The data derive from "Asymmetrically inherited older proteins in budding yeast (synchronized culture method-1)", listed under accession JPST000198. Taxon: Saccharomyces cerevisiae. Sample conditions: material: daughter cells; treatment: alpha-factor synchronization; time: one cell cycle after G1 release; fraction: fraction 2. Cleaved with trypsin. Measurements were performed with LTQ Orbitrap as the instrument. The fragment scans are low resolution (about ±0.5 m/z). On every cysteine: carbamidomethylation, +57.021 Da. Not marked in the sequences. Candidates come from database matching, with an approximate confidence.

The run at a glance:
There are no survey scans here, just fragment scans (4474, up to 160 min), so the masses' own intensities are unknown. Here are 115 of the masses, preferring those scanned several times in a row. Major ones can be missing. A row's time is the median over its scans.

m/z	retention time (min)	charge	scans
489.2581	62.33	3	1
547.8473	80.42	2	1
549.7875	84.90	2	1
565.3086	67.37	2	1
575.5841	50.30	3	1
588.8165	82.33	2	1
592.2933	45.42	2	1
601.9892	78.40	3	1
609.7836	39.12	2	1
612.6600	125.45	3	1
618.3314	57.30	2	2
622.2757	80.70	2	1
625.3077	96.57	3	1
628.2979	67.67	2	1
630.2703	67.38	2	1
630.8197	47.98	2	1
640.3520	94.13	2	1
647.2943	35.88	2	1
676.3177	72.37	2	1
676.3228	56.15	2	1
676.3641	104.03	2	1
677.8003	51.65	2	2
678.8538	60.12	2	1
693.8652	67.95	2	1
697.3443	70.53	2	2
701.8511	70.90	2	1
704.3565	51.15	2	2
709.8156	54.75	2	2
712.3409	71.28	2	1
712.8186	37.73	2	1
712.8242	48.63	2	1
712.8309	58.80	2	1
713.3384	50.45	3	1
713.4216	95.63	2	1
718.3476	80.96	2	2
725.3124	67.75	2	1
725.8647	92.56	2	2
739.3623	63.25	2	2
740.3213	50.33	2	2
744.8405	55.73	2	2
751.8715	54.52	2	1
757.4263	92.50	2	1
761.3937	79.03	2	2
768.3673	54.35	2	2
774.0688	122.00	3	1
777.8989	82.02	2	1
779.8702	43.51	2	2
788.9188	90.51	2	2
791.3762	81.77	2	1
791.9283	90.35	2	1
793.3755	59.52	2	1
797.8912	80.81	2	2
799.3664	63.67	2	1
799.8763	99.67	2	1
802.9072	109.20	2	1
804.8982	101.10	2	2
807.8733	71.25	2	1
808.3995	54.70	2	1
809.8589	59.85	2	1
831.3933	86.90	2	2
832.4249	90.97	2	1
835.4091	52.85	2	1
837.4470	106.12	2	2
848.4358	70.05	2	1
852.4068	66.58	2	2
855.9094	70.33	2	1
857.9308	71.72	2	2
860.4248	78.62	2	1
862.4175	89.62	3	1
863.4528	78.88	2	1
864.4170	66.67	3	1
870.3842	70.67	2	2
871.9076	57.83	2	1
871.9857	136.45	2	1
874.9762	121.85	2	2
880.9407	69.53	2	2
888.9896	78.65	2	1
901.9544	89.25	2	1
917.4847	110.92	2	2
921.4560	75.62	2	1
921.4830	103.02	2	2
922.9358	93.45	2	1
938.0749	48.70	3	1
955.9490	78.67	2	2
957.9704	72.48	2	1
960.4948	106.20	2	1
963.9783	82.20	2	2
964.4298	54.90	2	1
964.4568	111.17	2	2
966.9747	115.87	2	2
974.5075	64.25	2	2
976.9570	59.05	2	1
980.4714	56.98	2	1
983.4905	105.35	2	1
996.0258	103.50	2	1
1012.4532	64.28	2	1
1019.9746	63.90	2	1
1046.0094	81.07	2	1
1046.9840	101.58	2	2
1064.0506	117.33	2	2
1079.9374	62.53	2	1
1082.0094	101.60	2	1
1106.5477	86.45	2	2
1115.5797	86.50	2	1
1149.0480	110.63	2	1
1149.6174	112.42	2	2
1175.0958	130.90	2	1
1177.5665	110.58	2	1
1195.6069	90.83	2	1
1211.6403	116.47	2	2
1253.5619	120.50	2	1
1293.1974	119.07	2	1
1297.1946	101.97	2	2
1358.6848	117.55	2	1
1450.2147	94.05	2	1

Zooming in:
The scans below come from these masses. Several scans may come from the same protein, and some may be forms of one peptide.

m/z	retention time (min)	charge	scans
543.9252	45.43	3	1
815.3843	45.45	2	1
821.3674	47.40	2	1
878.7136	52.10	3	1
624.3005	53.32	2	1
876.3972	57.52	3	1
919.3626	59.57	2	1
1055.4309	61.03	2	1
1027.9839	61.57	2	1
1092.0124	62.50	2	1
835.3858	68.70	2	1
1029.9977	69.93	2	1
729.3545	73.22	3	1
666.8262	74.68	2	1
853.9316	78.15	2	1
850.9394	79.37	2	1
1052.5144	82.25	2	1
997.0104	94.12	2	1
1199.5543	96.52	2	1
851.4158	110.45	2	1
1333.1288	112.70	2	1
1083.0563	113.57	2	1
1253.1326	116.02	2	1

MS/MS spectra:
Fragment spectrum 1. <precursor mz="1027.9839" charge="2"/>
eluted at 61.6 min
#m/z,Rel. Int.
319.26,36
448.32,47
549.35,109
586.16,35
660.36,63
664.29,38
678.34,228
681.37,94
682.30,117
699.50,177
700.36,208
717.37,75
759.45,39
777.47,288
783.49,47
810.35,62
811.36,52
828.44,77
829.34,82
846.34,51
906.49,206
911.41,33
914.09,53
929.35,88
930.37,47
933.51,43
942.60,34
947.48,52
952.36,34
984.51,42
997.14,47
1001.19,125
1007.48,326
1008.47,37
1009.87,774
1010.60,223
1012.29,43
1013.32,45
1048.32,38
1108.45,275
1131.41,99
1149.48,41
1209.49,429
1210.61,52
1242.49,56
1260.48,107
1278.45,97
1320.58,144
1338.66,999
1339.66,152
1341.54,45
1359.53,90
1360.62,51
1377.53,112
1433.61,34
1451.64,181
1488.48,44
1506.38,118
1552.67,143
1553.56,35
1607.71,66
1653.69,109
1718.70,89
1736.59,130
Rank 1: GNTETTIETTTEVETETAK (confidence 0.99)
Source protein: Uncharacterized protein YPR063C (YPR063C, Q12160)
Identified fragments: 1338.66 y12 | 1209.49 y11 | 1007.48 y9 | 777.47 y7 | 1108.45 y10 | 678.34 y6 | 700.36 b7-NH3 | 906.49 y8 | 1451.64 y13 | 1339.66 y12 M+1 | 1320.58 y12-H2O | 1552.67 y14 | 1736.59 b16 | 1506.38 b14 | 1377.53 b13 | 1653.69 y15 | 549.35 y5 | 1260.48 b12-H2O | 1131.41 b11-H2O | 1278.45 b12 | 1359.53 b13-H2O | 1718.70 b16-H2O | 929.35 b9-H2O | 829.34 b8-NH3 | 828.44 b8-H2O | 1607.71 b15 | 660.36 y6-H2O | 1210.61 y11 M+1 | 947.48 b9 | 846.34 b8 | 448.32 y4 | 1488.48 b14-H2O | 933.51 y17-H2O^2 | 1149.48 b11 | 759.45 y7-H2O | 1048.32 b10 | 1008.47 y9 M+1 | 319.26 y3 | 1553.56 y14 M+1 | 586.16 b6-H2O | 1433.61 y13-H2O | 942.60 y17^2

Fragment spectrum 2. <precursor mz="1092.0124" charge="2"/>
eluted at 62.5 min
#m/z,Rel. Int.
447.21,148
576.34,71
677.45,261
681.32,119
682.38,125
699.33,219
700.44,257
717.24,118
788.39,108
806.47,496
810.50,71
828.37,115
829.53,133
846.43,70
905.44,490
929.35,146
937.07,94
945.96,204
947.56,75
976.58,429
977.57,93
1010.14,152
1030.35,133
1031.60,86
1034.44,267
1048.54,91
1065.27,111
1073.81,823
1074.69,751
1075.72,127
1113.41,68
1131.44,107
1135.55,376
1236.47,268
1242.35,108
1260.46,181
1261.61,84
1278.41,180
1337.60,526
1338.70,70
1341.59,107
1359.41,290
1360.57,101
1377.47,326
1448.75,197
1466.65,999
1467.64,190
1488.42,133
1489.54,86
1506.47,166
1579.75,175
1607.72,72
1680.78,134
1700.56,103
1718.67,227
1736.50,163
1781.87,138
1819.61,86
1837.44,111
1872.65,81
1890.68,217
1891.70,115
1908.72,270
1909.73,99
Against scan 1, this peptide measures about 128.06 Da heavier. The peaks in common include that scan's b8, b9, b10, b12, b13, b14, b15 and b16. Shifted by that mass: that scan's y3 to 447.21 (y4 here), y5 to 677.45 (y6 here), y6 to 806.47 (y7 here), y7 to 905.44 (y8 here), y8 to 1034.44 (y9 here).
Rank 1: GNTETTIETTTEVETETAKQ (confidence 0.99)
Source protein: Uncharacterized protein YPR063C (YPR063C, Q12160)
Identified fragments: 1466.65 y13 | 1337.60 y12 | 806.47 y7 | 905.44 y8 | 1135.55 y10 | 1377.47 b13 | 1908.72 b18 | 1236.47 y11 | 1034.44 y9 | 677.45 y6 | 700.44 b7-NH3 | 1718.67 b16-H2O | 699.33 b7-H2O | 1890.68 b18-H2O | 1467.64 y13 M+1 | 1260.46 b12-H2O | 1278.41 b12 | 1579.75 y14 | 1506.47 b14 | 1736.50 b16 | 447.21 y4 | 929.35 b9-H2O | 1781.87 y16 | 1680.78 y15 | 1030.35 b10-H2O | 717.24 b7 | 1891.70 b18-H2O M+1 | 828.37 b8-H2O | 788.39 y7-H2O | 1131.44 b11-H2O | 1909.73 b18 M+1 | 1048.54 b10 | 1261.61 b12-H2O M+1 | 947.56 b9 | 1607.72 b15 | 846.43 b8 | 1338.70 y12 M+1

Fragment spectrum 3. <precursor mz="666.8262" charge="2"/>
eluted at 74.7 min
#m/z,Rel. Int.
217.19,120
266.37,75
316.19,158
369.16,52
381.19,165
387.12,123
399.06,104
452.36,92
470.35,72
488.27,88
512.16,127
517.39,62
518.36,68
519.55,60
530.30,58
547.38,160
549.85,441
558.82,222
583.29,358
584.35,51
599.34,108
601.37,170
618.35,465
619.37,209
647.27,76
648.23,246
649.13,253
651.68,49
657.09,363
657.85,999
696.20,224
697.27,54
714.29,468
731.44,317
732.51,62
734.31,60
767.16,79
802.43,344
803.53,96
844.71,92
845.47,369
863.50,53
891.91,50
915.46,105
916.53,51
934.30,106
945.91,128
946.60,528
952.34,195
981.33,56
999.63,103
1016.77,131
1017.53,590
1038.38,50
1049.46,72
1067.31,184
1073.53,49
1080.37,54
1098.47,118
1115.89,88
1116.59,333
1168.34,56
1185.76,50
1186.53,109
Rank 1: SEVATMDFADLK[+6.0201] (confidence 0.99)
Source protein: Altered inheritance of mitochondria protein 9, mitochondrial (AIM9, P40053)
Identified fragments: 657.85 precursor-H2O^2 | 1017.53 y9 | 946.60 y8 | 714.29 y6 | 845.47 y7 | 1116.59 y10 | 558.82 y10^2 | 952.34 b9 | 1067.31 b10 | 601.37 b6-H2O | 381.19 y3 | 316.19 b3 | 387.12 b4 | 217.19 b2 | 599.34 y5 | 934.30 b9-H2O | 452.36 y4 | 488.27 b5 | 266.37 y2 | 1049.46 b10-H2O | 470.35 b5-H2O | 734.31 b7 | 863.50 b8-H2O | 369.16 b4-H2O

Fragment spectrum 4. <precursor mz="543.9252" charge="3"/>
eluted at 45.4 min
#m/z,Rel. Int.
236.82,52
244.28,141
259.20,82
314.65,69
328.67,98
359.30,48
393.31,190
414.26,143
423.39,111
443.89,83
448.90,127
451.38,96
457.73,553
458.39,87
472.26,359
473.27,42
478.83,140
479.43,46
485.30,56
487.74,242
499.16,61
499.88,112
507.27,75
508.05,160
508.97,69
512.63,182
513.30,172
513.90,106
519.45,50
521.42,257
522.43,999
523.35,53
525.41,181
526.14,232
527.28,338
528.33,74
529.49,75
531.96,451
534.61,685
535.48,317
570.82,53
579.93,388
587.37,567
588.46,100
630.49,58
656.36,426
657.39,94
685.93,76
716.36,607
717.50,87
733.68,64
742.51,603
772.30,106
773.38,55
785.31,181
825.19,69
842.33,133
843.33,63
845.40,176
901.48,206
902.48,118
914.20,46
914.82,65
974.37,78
Rank 1: RQEIEEEEDPDLK (confidence 0.99)
Source protein: Vacuolar protein sorting-associated protein 27 (VPS27, P40343)
Identified fragments: 522.43 b8^2 | 716.36 y6 | 742.51 b12^2 | 587.37 y5 | 457.73 b7^2 | 656.36 b5 | 579.93 b9^2 | 472.26 y4 | 527.28 b4 | 487.74 y8^2 | 393.31 b6^2 | 785.31 b6 | 845.40 y7 | 513.30 b8-H2O^2 | 414.26 b3 | 478.83 y8-H2O^2 | 448.90 b7-H2O^2 | 423.39 y7^2 | 588.46 y5 M+1 | 328.67 b5^2 | 657.39 b5 M+1 | 717.50 y6 M+1 | 974.37 y8 | 685.93 b11^2 | 528.33 b4 M+1 | 570.82 b9-H2O^2 | 236.82 y4^2 | 473.27 y4 M+1

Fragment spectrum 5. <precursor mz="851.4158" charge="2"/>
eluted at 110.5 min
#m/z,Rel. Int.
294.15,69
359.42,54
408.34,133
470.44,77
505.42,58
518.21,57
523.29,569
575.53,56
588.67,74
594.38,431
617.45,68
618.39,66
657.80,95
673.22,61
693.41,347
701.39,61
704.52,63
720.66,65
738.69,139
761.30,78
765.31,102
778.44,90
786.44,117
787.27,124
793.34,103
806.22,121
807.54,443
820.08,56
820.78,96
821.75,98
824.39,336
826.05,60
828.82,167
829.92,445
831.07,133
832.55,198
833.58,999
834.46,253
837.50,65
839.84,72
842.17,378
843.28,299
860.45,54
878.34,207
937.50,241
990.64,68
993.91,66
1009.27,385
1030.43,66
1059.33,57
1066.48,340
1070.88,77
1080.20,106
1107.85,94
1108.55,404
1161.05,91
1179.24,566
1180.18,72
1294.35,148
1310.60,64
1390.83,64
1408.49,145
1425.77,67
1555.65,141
Rank 1: IYDMIELMVADNFK (confidence 0.99)
Source protein: Ribosome biogenesis protein RPF2 (RPF2, P36160)
Identified fragments: 523.29 y4 or b4 | 1179.24 y10 or b10 | 594.38 y5 | 1108.55 b9 | 1009.27 b8 | 842.17 precursor-H2O^2 | 693.41 y6 | 1066.48 y9 | 824.39 y7 | 937.50 y8 | 878.34 b7 | 1294.35 b11 | 1408.49 b12 | 1555.65 b13 | 408.34 y3 | 806.22 y7-H2O | 765.31 b6 | 294.15 y2 | 1425.77 y12 | 1310.60 y11 | 860.45 b7-H2O

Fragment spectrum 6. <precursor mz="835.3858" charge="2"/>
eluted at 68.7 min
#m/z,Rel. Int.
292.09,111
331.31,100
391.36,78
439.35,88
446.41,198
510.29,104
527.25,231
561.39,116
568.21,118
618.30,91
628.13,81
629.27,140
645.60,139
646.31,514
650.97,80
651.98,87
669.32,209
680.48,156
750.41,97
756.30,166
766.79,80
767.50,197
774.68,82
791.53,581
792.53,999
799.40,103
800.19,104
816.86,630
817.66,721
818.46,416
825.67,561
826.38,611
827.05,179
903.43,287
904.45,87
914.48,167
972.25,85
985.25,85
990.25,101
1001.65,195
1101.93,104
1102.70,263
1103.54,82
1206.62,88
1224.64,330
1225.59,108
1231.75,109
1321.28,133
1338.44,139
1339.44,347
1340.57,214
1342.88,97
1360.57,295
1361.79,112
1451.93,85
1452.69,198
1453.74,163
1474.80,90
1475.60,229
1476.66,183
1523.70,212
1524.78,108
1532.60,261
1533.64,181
Rank 1: HGDEETSFSLDDIAK[+6.0201] (confidence 0.99)
Source protein: tRNA (34-2'-O)-methyltransferase regulator RTT10 (RTT10, Q08924)
Identified fragments: 826.38 precursor-H2O^2 | 1360.57 y12 | 903.43 b8 | 1102.70 y10 | 1532.60 y14 | 1475.60 y13 | 669.32 b6 | 767.50 y7 | 1001.65 y9 | 1476.66 y13 M+1 | 1533.64 y14 M+1 | 914.48 y8 | 756.30 b7 | 680.48 y6 | 568.21 b5 | 292.09 b3-H2O | 1231.75 y11 | 990.25 b9 | 750.41 y7-NH3 or b14-H2O^2 | 439.35 b4 | 904.45 b8 M+1

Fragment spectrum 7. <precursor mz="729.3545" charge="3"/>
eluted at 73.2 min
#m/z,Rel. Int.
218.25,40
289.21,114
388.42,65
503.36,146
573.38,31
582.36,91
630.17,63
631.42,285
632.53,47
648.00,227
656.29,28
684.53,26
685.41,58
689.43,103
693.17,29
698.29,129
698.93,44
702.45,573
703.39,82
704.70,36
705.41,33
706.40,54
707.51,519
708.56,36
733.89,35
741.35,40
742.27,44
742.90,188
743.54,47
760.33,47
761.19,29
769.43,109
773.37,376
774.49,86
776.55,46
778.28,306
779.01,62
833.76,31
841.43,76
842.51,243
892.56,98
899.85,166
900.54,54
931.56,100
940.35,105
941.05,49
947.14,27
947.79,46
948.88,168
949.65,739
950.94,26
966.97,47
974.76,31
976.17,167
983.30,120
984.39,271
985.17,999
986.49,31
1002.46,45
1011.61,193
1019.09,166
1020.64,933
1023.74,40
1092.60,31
Rank 1: LFENEKMFFKVFNM[+15.9949]MSK (confidence 0.40) or LFENEKMFFKVFNMM[+15.9949]SK (confidence 0.25)
Positional isomers that this scan does not fully resolve.
Source protein: Target of rapamycin complex 2 subunit TSC11 (TSC11, P40061), if the peptide is right
Identified fragments for the first candidate: 1020.64 b16^2 | 707.51 b11^2 | 773.37 y6 | 648.00 y10^2 | 1011.61 b16-H2O^2 | 698.29 b11-H2O^2 | 892.56 b7 | 774.49 y6 M+1

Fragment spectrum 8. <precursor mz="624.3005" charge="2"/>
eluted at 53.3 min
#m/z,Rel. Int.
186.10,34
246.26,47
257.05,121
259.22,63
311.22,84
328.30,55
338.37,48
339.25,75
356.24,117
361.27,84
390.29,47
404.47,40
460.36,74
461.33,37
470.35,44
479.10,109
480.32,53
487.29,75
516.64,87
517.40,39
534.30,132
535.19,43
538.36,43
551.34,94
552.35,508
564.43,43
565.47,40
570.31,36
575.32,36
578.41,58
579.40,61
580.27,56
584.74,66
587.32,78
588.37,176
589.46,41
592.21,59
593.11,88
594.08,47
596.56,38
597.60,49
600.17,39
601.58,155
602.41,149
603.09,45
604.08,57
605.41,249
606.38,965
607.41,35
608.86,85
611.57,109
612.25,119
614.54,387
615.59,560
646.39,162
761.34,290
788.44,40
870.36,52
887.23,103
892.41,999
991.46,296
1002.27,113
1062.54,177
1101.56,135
Rank 1: ANAVMDGEVDVK (confidence 0.99)
Source protein: Uridine kinase (URK1, P27515)
Identified fragments: 892.41 y8 | 615.59 precursor-H2O^2 | 991.46 y9 | 761.34 y7 | 1062.54 y10 | 646.39 y6 | 1101.56 b11 | 257.05 b3 | 356.24 b4 | 361.27 y3 | 487.29 b5 | 339.25 b4-NH3 | 460.36 y4 | 328.30 a4 | 870.36 b9-NH3 | 246.26 y2 | 470.35 b5-NH3 | 788.44 b8 | 186.10 b2

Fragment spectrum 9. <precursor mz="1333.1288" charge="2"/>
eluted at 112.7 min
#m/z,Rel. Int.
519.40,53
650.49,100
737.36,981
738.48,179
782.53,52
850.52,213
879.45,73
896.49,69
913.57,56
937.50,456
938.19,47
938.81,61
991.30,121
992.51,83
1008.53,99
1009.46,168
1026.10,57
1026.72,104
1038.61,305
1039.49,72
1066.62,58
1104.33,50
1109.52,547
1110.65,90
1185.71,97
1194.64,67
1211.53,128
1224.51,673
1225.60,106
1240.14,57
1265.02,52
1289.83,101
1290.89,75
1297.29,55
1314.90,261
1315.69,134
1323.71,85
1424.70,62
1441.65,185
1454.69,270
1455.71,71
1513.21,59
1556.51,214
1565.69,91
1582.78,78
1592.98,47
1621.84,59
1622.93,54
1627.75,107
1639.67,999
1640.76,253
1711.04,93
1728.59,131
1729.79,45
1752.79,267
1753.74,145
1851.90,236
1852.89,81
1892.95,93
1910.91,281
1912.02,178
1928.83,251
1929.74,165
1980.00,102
Rank 1: GESNAINQVIGQMVDATSISMEQSR (confidence 0.99)
Source protein: Protein SPA2 (SPA2, P23201)
Identified fragments: 1639.67 y15 | 737.36 y6 | 1224.51 y11 | 1109.52 y10 | 937.50 y8 | 1038.61 y9 | 1910.91 b19-H2O | 1454.69 y13 | 1752.79 y16 | 1640.76 y15 M+1 | 1928.83 b19 | 1851.90 y17 | 1556.51 b15 | 850.52 y7 | 1441.65 b14 | 738.48 y6 M+1 | 1912.02 b19-H2O M+1 | 1009.46 b10-NH3 | 1929.74 b19 M+1 | 1753.74 y16 M+1 | 1728.59 b17 | 1211.53 b12 | 1627.75 b16 | 1225.60 y11 M+1 | 1026.72 b10 | 1980.00 y18 | 650.49 y5 | 1008.53 b10-H2O | 1565.69 y14-NH3 | 1110.65 y10 M+1 | 1323.71 y12 | 1852.89 y17 M+1 | 1582.78 y14 | 1039.49 y9 M+1 | 1455.71 y13 M+1 | 896.49 b9-NH3 | 1194.64 b12-NH3 | 1424.70 b14-NH3 | 1621.84 y15-H2O | 1066.62 b11-NH3 | 1240.14 y23^2 | 913.57 b9 | 1622.93 y15-H2O M+1 | 519.40 y4 | 1104.33 y20^2 | 1729.79 b17 M+1

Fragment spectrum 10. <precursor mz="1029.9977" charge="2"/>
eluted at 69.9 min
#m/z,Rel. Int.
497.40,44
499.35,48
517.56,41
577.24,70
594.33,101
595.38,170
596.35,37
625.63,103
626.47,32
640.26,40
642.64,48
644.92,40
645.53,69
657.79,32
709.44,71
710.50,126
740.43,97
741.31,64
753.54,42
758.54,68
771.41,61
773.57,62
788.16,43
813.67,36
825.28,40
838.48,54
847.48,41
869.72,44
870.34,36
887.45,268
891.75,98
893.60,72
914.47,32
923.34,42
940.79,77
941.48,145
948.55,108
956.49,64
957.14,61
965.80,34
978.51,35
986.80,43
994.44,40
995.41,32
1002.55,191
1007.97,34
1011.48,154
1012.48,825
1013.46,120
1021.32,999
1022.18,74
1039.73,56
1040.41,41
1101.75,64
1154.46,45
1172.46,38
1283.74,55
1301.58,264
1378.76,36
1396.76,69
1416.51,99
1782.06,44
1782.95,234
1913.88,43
Rank 1: QQQEEDEAVDEIKQEIK (confidence 0.99)
Source protein: Protein transport protein SEC9 (SEC9, P40357)
Identified fragments: 1021.32 precursor-H2O^2 | 887.45 b7 or y7 | 1301.58 b11 | 1782.95 b15-NH3 | 1002.55 y8 | 941.48 b8-NH3 | 1416.51 y12 | 740.43 b6-H2O | 1396.76 b12-H2O | 645.53 y5 | 758.54 y6 | 1101.75 y9 | 773.57 y13^2 | 499.35 y4-H2O | 1154.46 b10-H2O | 869.72 y7-H2O | 497.40 b4-NH3 | 1913.88 y16-NH3 | 517.56 y4 | 1040.41 b9-NH3 | 1172.46 b10 | 870.34 b7-NH3

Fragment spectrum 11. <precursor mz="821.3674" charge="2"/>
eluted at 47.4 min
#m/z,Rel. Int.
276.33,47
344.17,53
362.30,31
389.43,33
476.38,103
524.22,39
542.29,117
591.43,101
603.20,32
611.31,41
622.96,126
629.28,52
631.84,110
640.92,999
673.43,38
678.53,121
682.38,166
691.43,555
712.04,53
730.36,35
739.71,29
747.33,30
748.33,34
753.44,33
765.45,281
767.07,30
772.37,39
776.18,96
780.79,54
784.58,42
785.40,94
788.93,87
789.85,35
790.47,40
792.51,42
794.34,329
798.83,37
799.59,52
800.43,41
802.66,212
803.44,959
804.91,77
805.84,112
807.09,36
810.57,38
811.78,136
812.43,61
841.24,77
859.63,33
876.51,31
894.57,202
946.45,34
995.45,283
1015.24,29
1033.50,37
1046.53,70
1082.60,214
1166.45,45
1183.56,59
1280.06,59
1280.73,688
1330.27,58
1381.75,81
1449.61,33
Rank 1: EMTPTSTESSDSITR (confidence 0.99)
Source protein: Mitochondrial F-box protein MFB1 (MFB1, Q04922)
Identified fragments: 640.92 y12^2 | 1280.73 y12 | 691.43 y13^2 | 995.45 y9 | 765.45 y7 | 1082.60 y10 | 894.57 y8 | 682.38 y13-H2O^2 | 678.53 y6 | 542.29 b5-H2O | 631.84 y12-H2O^2 | 476.38 y4 | 591.43 y5 | 1381.75 y13 | 812.43 precursor-H2O^2 | 1183.56 y11 | 344.17 b3-H2O | 629.28 b6-H2O | 276.33 y2 | 1033.50 b10-H2O | 730.36 b7-H2O | 748.33 b7 | 946.45 b9-H2O | 389.43 y3 | 1449.61 b14-H2O | 876.51 y8-H2O | 362.30 b3

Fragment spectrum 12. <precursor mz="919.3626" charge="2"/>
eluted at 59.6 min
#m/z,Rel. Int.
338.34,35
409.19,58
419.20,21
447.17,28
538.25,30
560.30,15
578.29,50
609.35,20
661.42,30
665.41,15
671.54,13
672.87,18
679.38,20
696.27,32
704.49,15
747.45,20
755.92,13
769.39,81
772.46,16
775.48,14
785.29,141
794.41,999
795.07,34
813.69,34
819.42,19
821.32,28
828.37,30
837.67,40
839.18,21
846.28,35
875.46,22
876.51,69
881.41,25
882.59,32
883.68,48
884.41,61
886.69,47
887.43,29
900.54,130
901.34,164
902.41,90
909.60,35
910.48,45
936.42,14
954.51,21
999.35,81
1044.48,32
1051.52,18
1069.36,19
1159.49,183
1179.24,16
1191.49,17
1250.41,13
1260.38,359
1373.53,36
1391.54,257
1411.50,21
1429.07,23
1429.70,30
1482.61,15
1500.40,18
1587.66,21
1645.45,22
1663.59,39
Rank 1: YSPVMTCDDCAEAYR (confidence 0.99)
Source protein: Stretch-activated cation channel MID1 (MID1, P41821)
Identified fragments: 794.41 y13^2 | 1260.38 y10 | 1391.54 y11 | 1159.49 y9 | 785.29 y13-H2O^2 | 769.39 y6 | 999.35 y8 | 884.41 y7 | 409.19 y3 | 578.29 b5 | 910.48 precursor-H2O^2 | 1663.59 b14 | 1373.53 y11-H2O | 338.34 y2 | 696.27 y11^2 | 538.25 y4 | 661.42 b6-H2O | 1429.70 b12 | 821.32 b7-H2O | 447.17 b4 | 1411.50 b12-H2O | 954.51 b8 | 419.20 a4 | 1587.66 y13 | 679.38 b6 | 609.35 y5 | 560.30 b5-H2O | 936.42 b8-H2O

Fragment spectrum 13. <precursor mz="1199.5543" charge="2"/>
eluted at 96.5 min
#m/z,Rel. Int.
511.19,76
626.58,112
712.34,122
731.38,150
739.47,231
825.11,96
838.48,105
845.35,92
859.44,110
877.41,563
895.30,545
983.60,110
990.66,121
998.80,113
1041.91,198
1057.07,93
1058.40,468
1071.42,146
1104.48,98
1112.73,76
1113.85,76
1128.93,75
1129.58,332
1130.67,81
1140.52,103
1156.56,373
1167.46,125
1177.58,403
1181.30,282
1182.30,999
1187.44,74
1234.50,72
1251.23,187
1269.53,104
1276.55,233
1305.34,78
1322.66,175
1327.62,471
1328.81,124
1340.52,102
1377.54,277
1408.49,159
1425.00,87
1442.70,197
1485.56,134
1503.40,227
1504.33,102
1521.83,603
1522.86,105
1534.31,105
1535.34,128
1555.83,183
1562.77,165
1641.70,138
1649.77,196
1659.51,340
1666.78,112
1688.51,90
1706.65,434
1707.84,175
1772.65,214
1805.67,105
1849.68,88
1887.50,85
Rank 1: GDIFCVGSGQTFAYGVLDSNYK (confidence 0.99)
Source protein: Proteasome subunit beta type-5 (PRE2, P30656)
Identified fragments: 877.41 y8-H2O | 895.30 y8 | 1058.40 y9 | 1706.65 y16 | 1659.51 b16 | 1129.58 y10 | 1377.54 y12 | 1276.55 y11 | 739.47 y6 | 1503.40 b14 | 1772.65 b17 | 1649.77 y15 | 1707.84 y16 M+1 | 1562.77 y14 | 731.38 b7-H2O | 1641.70 b16-H2O | 1485.56 b14-H2O | 983.60 y18^2 | 1805.67 y17 | 838.48 y7 | 1269.53 b12 | 1340.52 b13 | 1504.33 b14 M+1 | 1104.48 b11-H2O or y20-H2O^2 | 1057.07 y19^2 | 1130.67 y10 M+1 | 511.19 y4 | 1113.85 y20^2

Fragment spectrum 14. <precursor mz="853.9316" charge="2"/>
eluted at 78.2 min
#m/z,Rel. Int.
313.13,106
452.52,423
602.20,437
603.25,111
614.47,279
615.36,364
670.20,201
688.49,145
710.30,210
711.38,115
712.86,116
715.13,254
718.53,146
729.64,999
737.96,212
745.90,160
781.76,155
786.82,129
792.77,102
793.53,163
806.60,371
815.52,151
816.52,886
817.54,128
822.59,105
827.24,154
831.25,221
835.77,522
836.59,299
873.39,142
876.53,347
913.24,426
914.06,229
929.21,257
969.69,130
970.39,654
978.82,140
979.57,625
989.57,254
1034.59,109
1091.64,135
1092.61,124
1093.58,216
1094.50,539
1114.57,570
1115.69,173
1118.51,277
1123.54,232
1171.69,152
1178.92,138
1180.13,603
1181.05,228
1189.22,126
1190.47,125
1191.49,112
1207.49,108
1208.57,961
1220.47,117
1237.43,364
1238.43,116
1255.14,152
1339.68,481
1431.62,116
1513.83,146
Rank 1: TDDEKEIFDQIVVR (confidence 0.99)
Source protein: COMPASS component SPP1 (SPP1, Q03012)
Identified fragments: 729.64 y6 | 876.53 y7 | 614.47 y5 | 1118.51 y9 | 989.57 y8 | 1093.58 b9 | 745.90 y12^2 | 688.49 y11^2

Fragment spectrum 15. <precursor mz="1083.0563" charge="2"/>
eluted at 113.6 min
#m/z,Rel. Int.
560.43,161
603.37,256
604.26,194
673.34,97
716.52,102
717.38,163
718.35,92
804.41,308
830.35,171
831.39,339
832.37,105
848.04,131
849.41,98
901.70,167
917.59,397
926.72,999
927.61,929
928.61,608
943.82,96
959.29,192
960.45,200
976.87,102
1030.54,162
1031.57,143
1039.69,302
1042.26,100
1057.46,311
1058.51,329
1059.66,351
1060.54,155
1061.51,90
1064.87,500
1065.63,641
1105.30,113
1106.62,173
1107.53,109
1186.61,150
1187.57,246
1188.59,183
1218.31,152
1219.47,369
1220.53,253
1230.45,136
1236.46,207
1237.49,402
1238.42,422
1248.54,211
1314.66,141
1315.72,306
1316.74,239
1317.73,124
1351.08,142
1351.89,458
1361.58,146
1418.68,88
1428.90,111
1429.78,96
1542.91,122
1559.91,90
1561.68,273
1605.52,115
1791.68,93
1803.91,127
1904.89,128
Rank 1: LFLEDETTEGIIMLGEIGGK (confidence 0.85)
Source protein: Succinate--CoA ligase [ADP-forming] subunit alpha, mitochondrial (LSC1, P53598)
Identified fragments: 917.59 y9 | 804.41 y8 | 1248.54 b11 | 830.35 b7-H2O | 1030.54 y10 | 560.43 y6 | 1361.58 b12 | 1230.45 b11-H2O | 1904.89 y18 or b17 | 673.34 y7 | 1791.68 y17 or b16 | 1418.68 y14

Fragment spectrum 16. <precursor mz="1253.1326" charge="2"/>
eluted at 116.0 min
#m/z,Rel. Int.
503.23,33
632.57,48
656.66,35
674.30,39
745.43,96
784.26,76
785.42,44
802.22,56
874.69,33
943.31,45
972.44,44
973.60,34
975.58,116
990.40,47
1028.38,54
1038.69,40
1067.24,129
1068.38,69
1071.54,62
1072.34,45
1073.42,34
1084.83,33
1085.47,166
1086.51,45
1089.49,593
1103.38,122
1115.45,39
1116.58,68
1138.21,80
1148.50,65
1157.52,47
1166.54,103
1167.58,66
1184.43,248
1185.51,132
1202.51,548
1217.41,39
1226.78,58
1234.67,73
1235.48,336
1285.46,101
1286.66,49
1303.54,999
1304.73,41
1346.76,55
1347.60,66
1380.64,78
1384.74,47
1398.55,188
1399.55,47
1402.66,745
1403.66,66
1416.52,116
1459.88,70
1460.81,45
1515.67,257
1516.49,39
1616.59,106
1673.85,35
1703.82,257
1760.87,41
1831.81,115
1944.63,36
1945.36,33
Rank 1: TENSELQSTIVTLNTELENLEK (confidence 0.99)
Source protein: GRIP domain-containing protein RUD3 (RUD3, Q12234)
Identified fragments: 1303.54 y11 | 1402.66 y12 | 1089.49 y9 | 1202.51 y10 or b11 | 1703.82 y15 | 1515.67 y13 | 1184.43 b11-H2O or y10-H2O | 1398.55 b13-H2O | 1085.47 b10-H2O | 1103.38 b10 | 975.58 y8 | 1416.52 b13 | 1831.81 y16 | 1616.59 y14 | 1285.46 b12-H2O or y11-H2O | 745.43 y6 | 1138.21 y20^2 | 784.26 b7-H2O | 1403.66 y12 M+1 | 802.22 b7 | 1384.74 y12-H2O | 990.40 b9 | 972.44 b9-H2O | 785.42 b7-H2O M+1 | 1304.73 y11 M+1 | 1760.87 b16 | 1516.49 y13 M+1 | 674.30 b6 | 973.60 b9-H2O M+1 | 503.23 y4

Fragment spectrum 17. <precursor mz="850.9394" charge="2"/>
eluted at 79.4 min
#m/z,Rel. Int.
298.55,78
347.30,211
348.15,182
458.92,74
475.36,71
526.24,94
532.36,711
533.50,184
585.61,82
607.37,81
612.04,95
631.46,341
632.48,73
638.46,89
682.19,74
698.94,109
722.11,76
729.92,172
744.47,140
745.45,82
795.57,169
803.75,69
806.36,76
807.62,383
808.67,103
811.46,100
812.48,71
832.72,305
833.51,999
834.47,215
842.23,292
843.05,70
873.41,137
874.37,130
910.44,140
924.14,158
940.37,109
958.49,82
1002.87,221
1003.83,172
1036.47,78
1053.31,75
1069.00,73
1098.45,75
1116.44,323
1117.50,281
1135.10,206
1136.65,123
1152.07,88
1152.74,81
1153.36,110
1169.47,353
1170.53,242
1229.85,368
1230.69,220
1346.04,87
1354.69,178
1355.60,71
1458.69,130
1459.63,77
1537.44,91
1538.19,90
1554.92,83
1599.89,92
Rank 1: LENDLNEELVGQLSK (confidence 0.99)
Source protein: HDA1 complex subunit 3 (HDA3, Q06623)
Identified fragments: 532.36 y5 | 1229.85 y11 | 1169.47 b10 | 631.46 y6 | 842.23 precursor-H2O^2 | 1170.53 b10 M+1 | 1230.69 y11 M+1 | 347.30 y3 | 533.50 y5 M+1 | 1354.69 b12 | 729.92 y13^2 | 744.47 y7 | 873.41 y8 | 1458.69 y13 | 940.37 b8-NH3 | 811.46 b7-NH3 | 1554.92 b14 | 745.45 y7 M+1 | 1459.63 y13 M+1 | 632.48 y6 M+1 | 1355.60 b12 M+1 | 475.36 y4

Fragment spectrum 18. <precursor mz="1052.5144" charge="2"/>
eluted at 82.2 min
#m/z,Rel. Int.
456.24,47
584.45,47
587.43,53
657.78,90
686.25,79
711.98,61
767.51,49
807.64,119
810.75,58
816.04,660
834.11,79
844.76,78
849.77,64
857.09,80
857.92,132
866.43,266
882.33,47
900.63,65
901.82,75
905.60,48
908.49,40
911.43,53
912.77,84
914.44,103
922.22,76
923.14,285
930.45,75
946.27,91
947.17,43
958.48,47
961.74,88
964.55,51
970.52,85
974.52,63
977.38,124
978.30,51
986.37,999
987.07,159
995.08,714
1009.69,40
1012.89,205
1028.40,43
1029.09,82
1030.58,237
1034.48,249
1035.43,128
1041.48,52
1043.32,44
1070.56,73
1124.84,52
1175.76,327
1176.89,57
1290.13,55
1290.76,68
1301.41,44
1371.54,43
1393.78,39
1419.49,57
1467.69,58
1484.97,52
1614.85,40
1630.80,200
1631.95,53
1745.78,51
Rank 1: DQETPNEDFKNELANVIK (confidence 0.99)
Source protein: GRIP domain-containing protein RUD3 (RUD3, Q12234)
Identified fragments: 986.37 y17-H2O^2 | 995.08 y17^2 | 816.04 y14^2 | 1175.76 y10 | 923.14 b16^2 | 866.43 y15^2 | 1630.80 y14 | 857.92 y15-H2O^2 | 657.78 y6 | 900.63 y8 | 1176.89 y10 M+1 | 911.43 b8-H2O | 1745.78 b15 | 767.51 y13^2 | 456.24 b4-H2O | 1614.85 b14-NH3

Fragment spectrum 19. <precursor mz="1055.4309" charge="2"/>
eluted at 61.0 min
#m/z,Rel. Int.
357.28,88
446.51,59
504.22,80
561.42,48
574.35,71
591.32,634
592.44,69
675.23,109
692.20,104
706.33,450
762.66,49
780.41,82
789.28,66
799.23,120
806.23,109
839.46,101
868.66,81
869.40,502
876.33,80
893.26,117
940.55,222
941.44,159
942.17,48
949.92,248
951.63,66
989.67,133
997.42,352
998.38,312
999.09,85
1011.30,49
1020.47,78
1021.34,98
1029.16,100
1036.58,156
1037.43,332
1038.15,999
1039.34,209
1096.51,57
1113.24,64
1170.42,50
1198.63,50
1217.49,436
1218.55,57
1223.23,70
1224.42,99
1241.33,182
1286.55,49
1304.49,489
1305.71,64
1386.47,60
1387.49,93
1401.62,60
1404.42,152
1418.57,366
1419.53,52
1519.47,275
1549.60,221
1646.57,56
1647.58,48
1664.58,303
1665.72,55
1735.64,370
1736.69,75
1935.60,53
Rank 1: NPYADMNSYGGAYDSNTNR (confidence 0.99)
Source protein: Protein transport protein SEC9 (SEC9, P40357)
Identified fragments: 591.32 y5 | 869.40 y7 | 1304.49 y12 | 706.33 y6 | 1217.49 y11 | 1735.64 y16 | 1418.57 y13 | 997.42 y9 | 1037.43 y10-NH3 | 1664.58 y15 | 1519.47 b14 | 949.92 y17^2 | 940.55 y8 | 1549.60 y14 | 1241.33 b12 | 941.44 y8 M+1 | 1404.42 b13 | 893.26 b8 | 806.23 b7 | 675.23 b6-NH3 | 692.20 b6 | 1224.42 b12-NH3 | 1387.49 b13-NH3 | 868.66 y16^2 | 504.22 y4 | 876.33 b8-NH3 | 1736.69 y16 M+1 | 574.35 y5-NH3 | 592.44 y5 M+1 | 789.28 b7-NH3 | 1113.24 b10 | 1386.47 b13-H2O | 1401.62 y13-NH3 | 1096.51 b10-NH3 | 1218.55 y11 M+1 | 1646.57 y15-H2O | 1665.72 y15 M+1 | 1935.60 b18 | 1419.53 y13 M+1 | 1170.42 b11 | 1286.55 y12-H2O

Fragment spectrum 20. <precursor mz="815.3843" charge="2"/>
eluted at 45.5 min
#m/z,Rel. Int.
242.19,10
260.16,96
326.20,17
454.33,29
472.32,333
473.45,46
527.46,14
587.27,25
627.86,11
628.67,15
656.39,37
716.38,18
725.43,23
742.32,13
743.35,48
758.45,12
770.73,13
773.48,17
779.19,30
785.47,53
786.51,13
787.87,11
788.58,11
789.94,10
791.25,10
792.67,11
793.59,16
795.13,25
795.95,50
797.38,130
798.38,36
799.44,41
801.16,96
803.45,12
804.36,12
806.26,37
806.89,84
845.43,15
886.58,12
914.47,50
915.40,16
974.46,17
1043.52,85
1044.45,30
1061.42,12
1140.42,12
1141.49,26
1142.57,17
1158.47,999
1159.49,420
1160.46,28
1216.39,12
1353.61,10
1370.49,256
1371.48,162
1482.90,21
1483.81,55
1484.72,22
Same neutral mass as scan 4, in a different charge state and at about the same time. Recurring here: that scan's b5, b6, y4 and y5.
Rank 1: RQEIEEEEDPDLK (confidence 0.99)
Source protein: Vacuolar protein sorting-associated protein 27 (VPS27, P40343)
Identified fragments: 1158.47 b9 | 1159.49 b9 M+1 | 472.32 y4 | 1370.49 b11 | 1371.48 b11 M+1 | 260.16 y2 | 1043.52 b8 | 1483.81 b12 | 785.47 b6 | 914.47 b7 | 473.45 y4 M+1 | 656.39 b5 | 1044.45 b8 M+1 | 454.33 y4-H2O | 1141.49 b9-NH3 | 587.27 y5 | 1484.72 b12 M+1 | 1142.57 b9-NH3 M+1 | 915.40 b7 M+1 | 786.51 b6 M+1

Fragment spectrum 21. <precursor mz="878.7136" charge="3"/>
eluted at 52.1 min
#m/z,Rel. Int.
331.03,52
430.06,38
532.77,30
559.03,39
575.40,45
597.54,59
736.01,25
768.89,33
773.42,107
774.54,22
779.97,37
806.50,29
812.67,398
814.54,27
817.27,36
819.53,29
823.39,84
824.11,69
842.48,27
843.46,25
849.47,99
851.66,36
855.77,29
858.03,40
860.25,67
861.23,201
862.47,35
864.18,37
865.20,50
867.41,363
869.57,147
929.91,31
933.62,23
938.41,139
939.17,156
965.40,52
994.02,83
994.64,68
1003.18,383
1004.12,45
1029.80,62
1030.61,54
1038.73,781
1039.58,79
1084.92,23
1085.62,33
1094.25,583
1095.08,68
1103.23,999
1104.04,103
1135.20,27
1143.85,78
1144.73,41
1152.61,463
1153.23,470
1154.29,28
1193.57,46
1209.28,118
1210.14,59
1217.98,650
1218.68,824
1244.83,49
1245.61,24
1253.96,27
Rank 1: AQMVEAEDDSHLDEMNEDKTAQK (confidence 0.99)
Source protein: Actin-related protein 5 (ARP5, P53946)
Identified fragments: 1103.23 y19^2 | 1038.73 y18^2 | 1217.98 y21^2 | 1094.25 b19^2 or y19-H2O^2 | 1152.61 y20^2 | 812.67 y21^3 | 1003.18 y17^2 | 938.41 y16^2 | 1209.28 y21-H2O^2 | 849.47 y22-H2O^3 or y22-NH3^3 | 823.39 y14^2 | 994.02 y17-H2O^2 | 331.03 b3 | 1193.57 y10 | 575.40 y5 | 779.97 y13^2 | 819.53 y7 | 933.62 y8

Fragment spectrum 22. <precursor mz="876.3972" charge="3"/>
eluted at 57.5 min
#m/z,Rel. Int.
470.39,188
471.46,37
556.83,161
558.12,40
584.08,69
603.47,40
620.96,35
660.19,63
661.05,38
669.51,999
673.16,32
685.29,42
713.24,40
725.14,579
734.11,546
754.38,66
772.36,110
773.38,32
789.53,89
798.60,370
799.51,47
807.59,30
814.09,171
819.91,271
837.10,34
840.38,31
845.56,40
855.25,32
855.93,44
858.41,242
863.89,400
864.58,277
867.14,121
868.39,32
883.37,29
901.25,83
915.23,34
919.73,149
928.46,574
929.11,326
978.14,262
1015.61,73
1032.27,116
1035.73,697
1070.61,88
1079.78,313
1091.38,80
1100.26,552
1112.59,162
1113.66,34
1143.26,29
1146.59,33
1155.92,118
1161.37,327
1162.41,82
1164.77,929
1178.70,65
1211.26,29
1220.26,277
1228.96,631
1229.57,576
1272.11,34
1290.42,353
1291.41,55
Rank 1: GIEEEDVEMEEPKPSENSQPTPR (confidence 0.99)
Source protein: Ribosome biogenesis protein SSF2 (SSF2, Q12153)
Identified fragments: 669.51 y12^2 | 1164.77 y20^2 | 1035.73 y18^2 | 1228.96 y21^2 | 928.46 y8 | 1100.26 y19^2 | 734.11 y13^2 | 863.89 y15^2 | 798.60 y14^2 | 1290.42 b11 | 1161.37 b10 | 1079.78 b19^2 | 1220.26 y21-H2O^2 | 819.91 y21^3 | 978.14 y17^2 | 470.39 y4 | 1112.59 y10 | 556.83 y10^2 | 1032.27 b9 | 772.36 b7 | 789.53 y14-H2O^2 | 1070.61 b19-H2O^2 | 901.25 b8 | 1162.41 b10 M+1 | 754.38 b7-H2O | 1178.70 b21^2 | 1291.41 b11 M+1 | 558.12 b5 | 471.46 y4 M+1 | 620.96 y11^2 | 1113.66 y10 M+1 | 673.16 b6 | 773.38 b7 M+1 | 883.37 b8-H2O

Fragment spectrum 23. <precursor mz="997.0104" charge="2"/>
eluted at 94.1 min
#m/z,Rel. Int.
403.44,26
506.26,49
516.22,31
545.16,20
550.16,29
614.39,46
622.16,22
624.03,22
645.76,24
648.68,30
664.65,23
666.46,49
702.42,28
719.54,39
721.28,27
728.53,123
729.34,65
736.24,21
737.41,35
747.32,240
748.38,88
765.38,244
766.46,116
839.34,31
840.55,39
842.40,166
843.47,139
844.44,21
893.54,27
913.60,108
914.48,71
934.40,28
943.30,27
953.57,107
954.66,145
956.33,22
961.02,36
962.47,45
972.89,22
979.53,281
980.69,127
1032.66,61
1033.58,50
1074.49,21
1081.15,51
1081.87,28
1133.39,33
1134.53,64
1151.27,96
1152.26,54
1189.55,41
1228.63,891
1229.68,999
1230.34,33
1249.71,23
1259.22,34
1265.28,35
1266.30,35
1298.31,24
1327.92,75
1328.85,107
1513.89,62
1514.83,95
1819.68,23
Rank 1: GSDGYWVPVLANPDIVER[+6.0201] (confidence 0.90)
Source protein: Chitin synthase 3 (CHS3, P29465)
Identified fragments: 1228.63 y11 | 765.38 b7 | 747.32 b7-H2O | 766.46 b7 M+1 | 748.38 b7-H2O M+1 | 1327.92 y12 | 1513.89 y13 | 1032.66 y9 | 1033.58 y9 M+1 | 737.41 a7 | 664.65 y12^2 | 1074.49 b10

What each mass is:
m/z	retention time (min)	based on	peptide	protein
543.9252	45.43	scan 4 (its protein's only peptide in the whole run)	RQEIEEEEDPDLK	VPS27 (rests on one peptide)
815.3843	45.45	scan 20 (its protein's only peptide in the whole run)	RQEIEEEEDPDLK	VPS27 (rests on one peptide)
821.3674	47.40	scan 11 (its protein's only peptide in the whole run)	EMTPTSTESSDSITR	MFB1 (rests on one peptide)
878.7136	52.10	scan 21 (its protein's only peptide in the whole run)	AQMVEAEDDSHLDEMNEDKTAQK	ARP5 (rests on one peptide)
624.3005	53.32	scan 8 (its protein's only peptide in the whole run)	ANAVMDGEVDVK	URK1 (rests on one peptide)
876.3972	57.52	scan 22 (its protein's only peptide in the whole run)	GIEEEDVEMEEPKPSENSQPTPR	SSF2 (rests on one peptide)
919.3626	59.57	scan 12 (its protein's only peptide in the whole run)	YSPVMTCDDCAEAYR	MID1 (rests on one peptide)
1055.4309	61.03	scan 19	NPYADMNSYGGAYDSNTNR	SEC9
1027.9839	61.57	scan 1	GNTETTIETTTEVETETAK	YPR063C
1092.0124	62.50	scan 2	GNTETTIETTTEVETETAKQ	YPR063C
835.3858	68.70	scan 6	HGDEETSFSLDDIAK[+6.0201]	RTT10
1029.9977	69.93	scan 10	QQQEEDEAVDEIKQEIK	SEC9
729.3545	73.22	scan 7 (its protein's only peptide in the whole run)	LFENEKMFFKVFNM[+15.9949]MSK (only a guess)	TSC11, if the peptide is right (rests on one peptide)
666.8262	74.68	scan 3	SEVATMDFADLK[+6.0201]	AIM9
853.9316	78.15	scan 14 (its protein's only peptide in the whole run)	TDDEKEIFDQIVVR	SPP1 (rests on one peptide)
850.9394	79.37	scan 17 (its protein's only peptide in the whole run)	LENDLNEELVGQLSK	HDA3 (rests on one peptide)
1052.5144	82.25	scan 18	DQETPNEDFKNELANVIK	RUD3
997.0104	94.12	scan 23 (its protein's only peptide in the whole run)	GSDGYWVPVLANPDIVER[+6.0201]	CHS3 (rests on one peptide)
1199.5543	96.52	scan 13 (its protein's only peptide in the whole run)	GDIFCVGSGQTFAYGVLDSNYK	PRE2 (rests on one peptide)
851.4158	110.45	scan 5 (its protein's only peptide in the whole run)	IYDMIELMVADNFK	RPF2 (rests on one peptide)
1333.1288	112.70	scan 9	GESNAINQVIGQMVDATSISMEQSR	SPA2
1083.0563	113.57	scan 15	LFLEDETTEGIIMLGEIGGK	LSC1
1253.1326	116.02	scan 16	TENSELQSTIVTLNTELENLEK	RUD3

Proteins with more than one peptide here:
- Scans 1 and 2: 2 peptides of Uncharacterized protein YPR063C (YPR063C, Q12160). These scans cover residues 121-140 of its 140 residues.
- Scans 10 and 19: 2 peptides of Protein transport protein SEC9 (SEC9, P40357). These scans cover residues 231-249 and 418-434 of its 651 residues.
- Scans 16 and 18: 2 peptides of GRIP domain-containing protein RUD3 (RUD3, Q12234). These scans cover residues 112-129 and 188-209 of its 484 residues.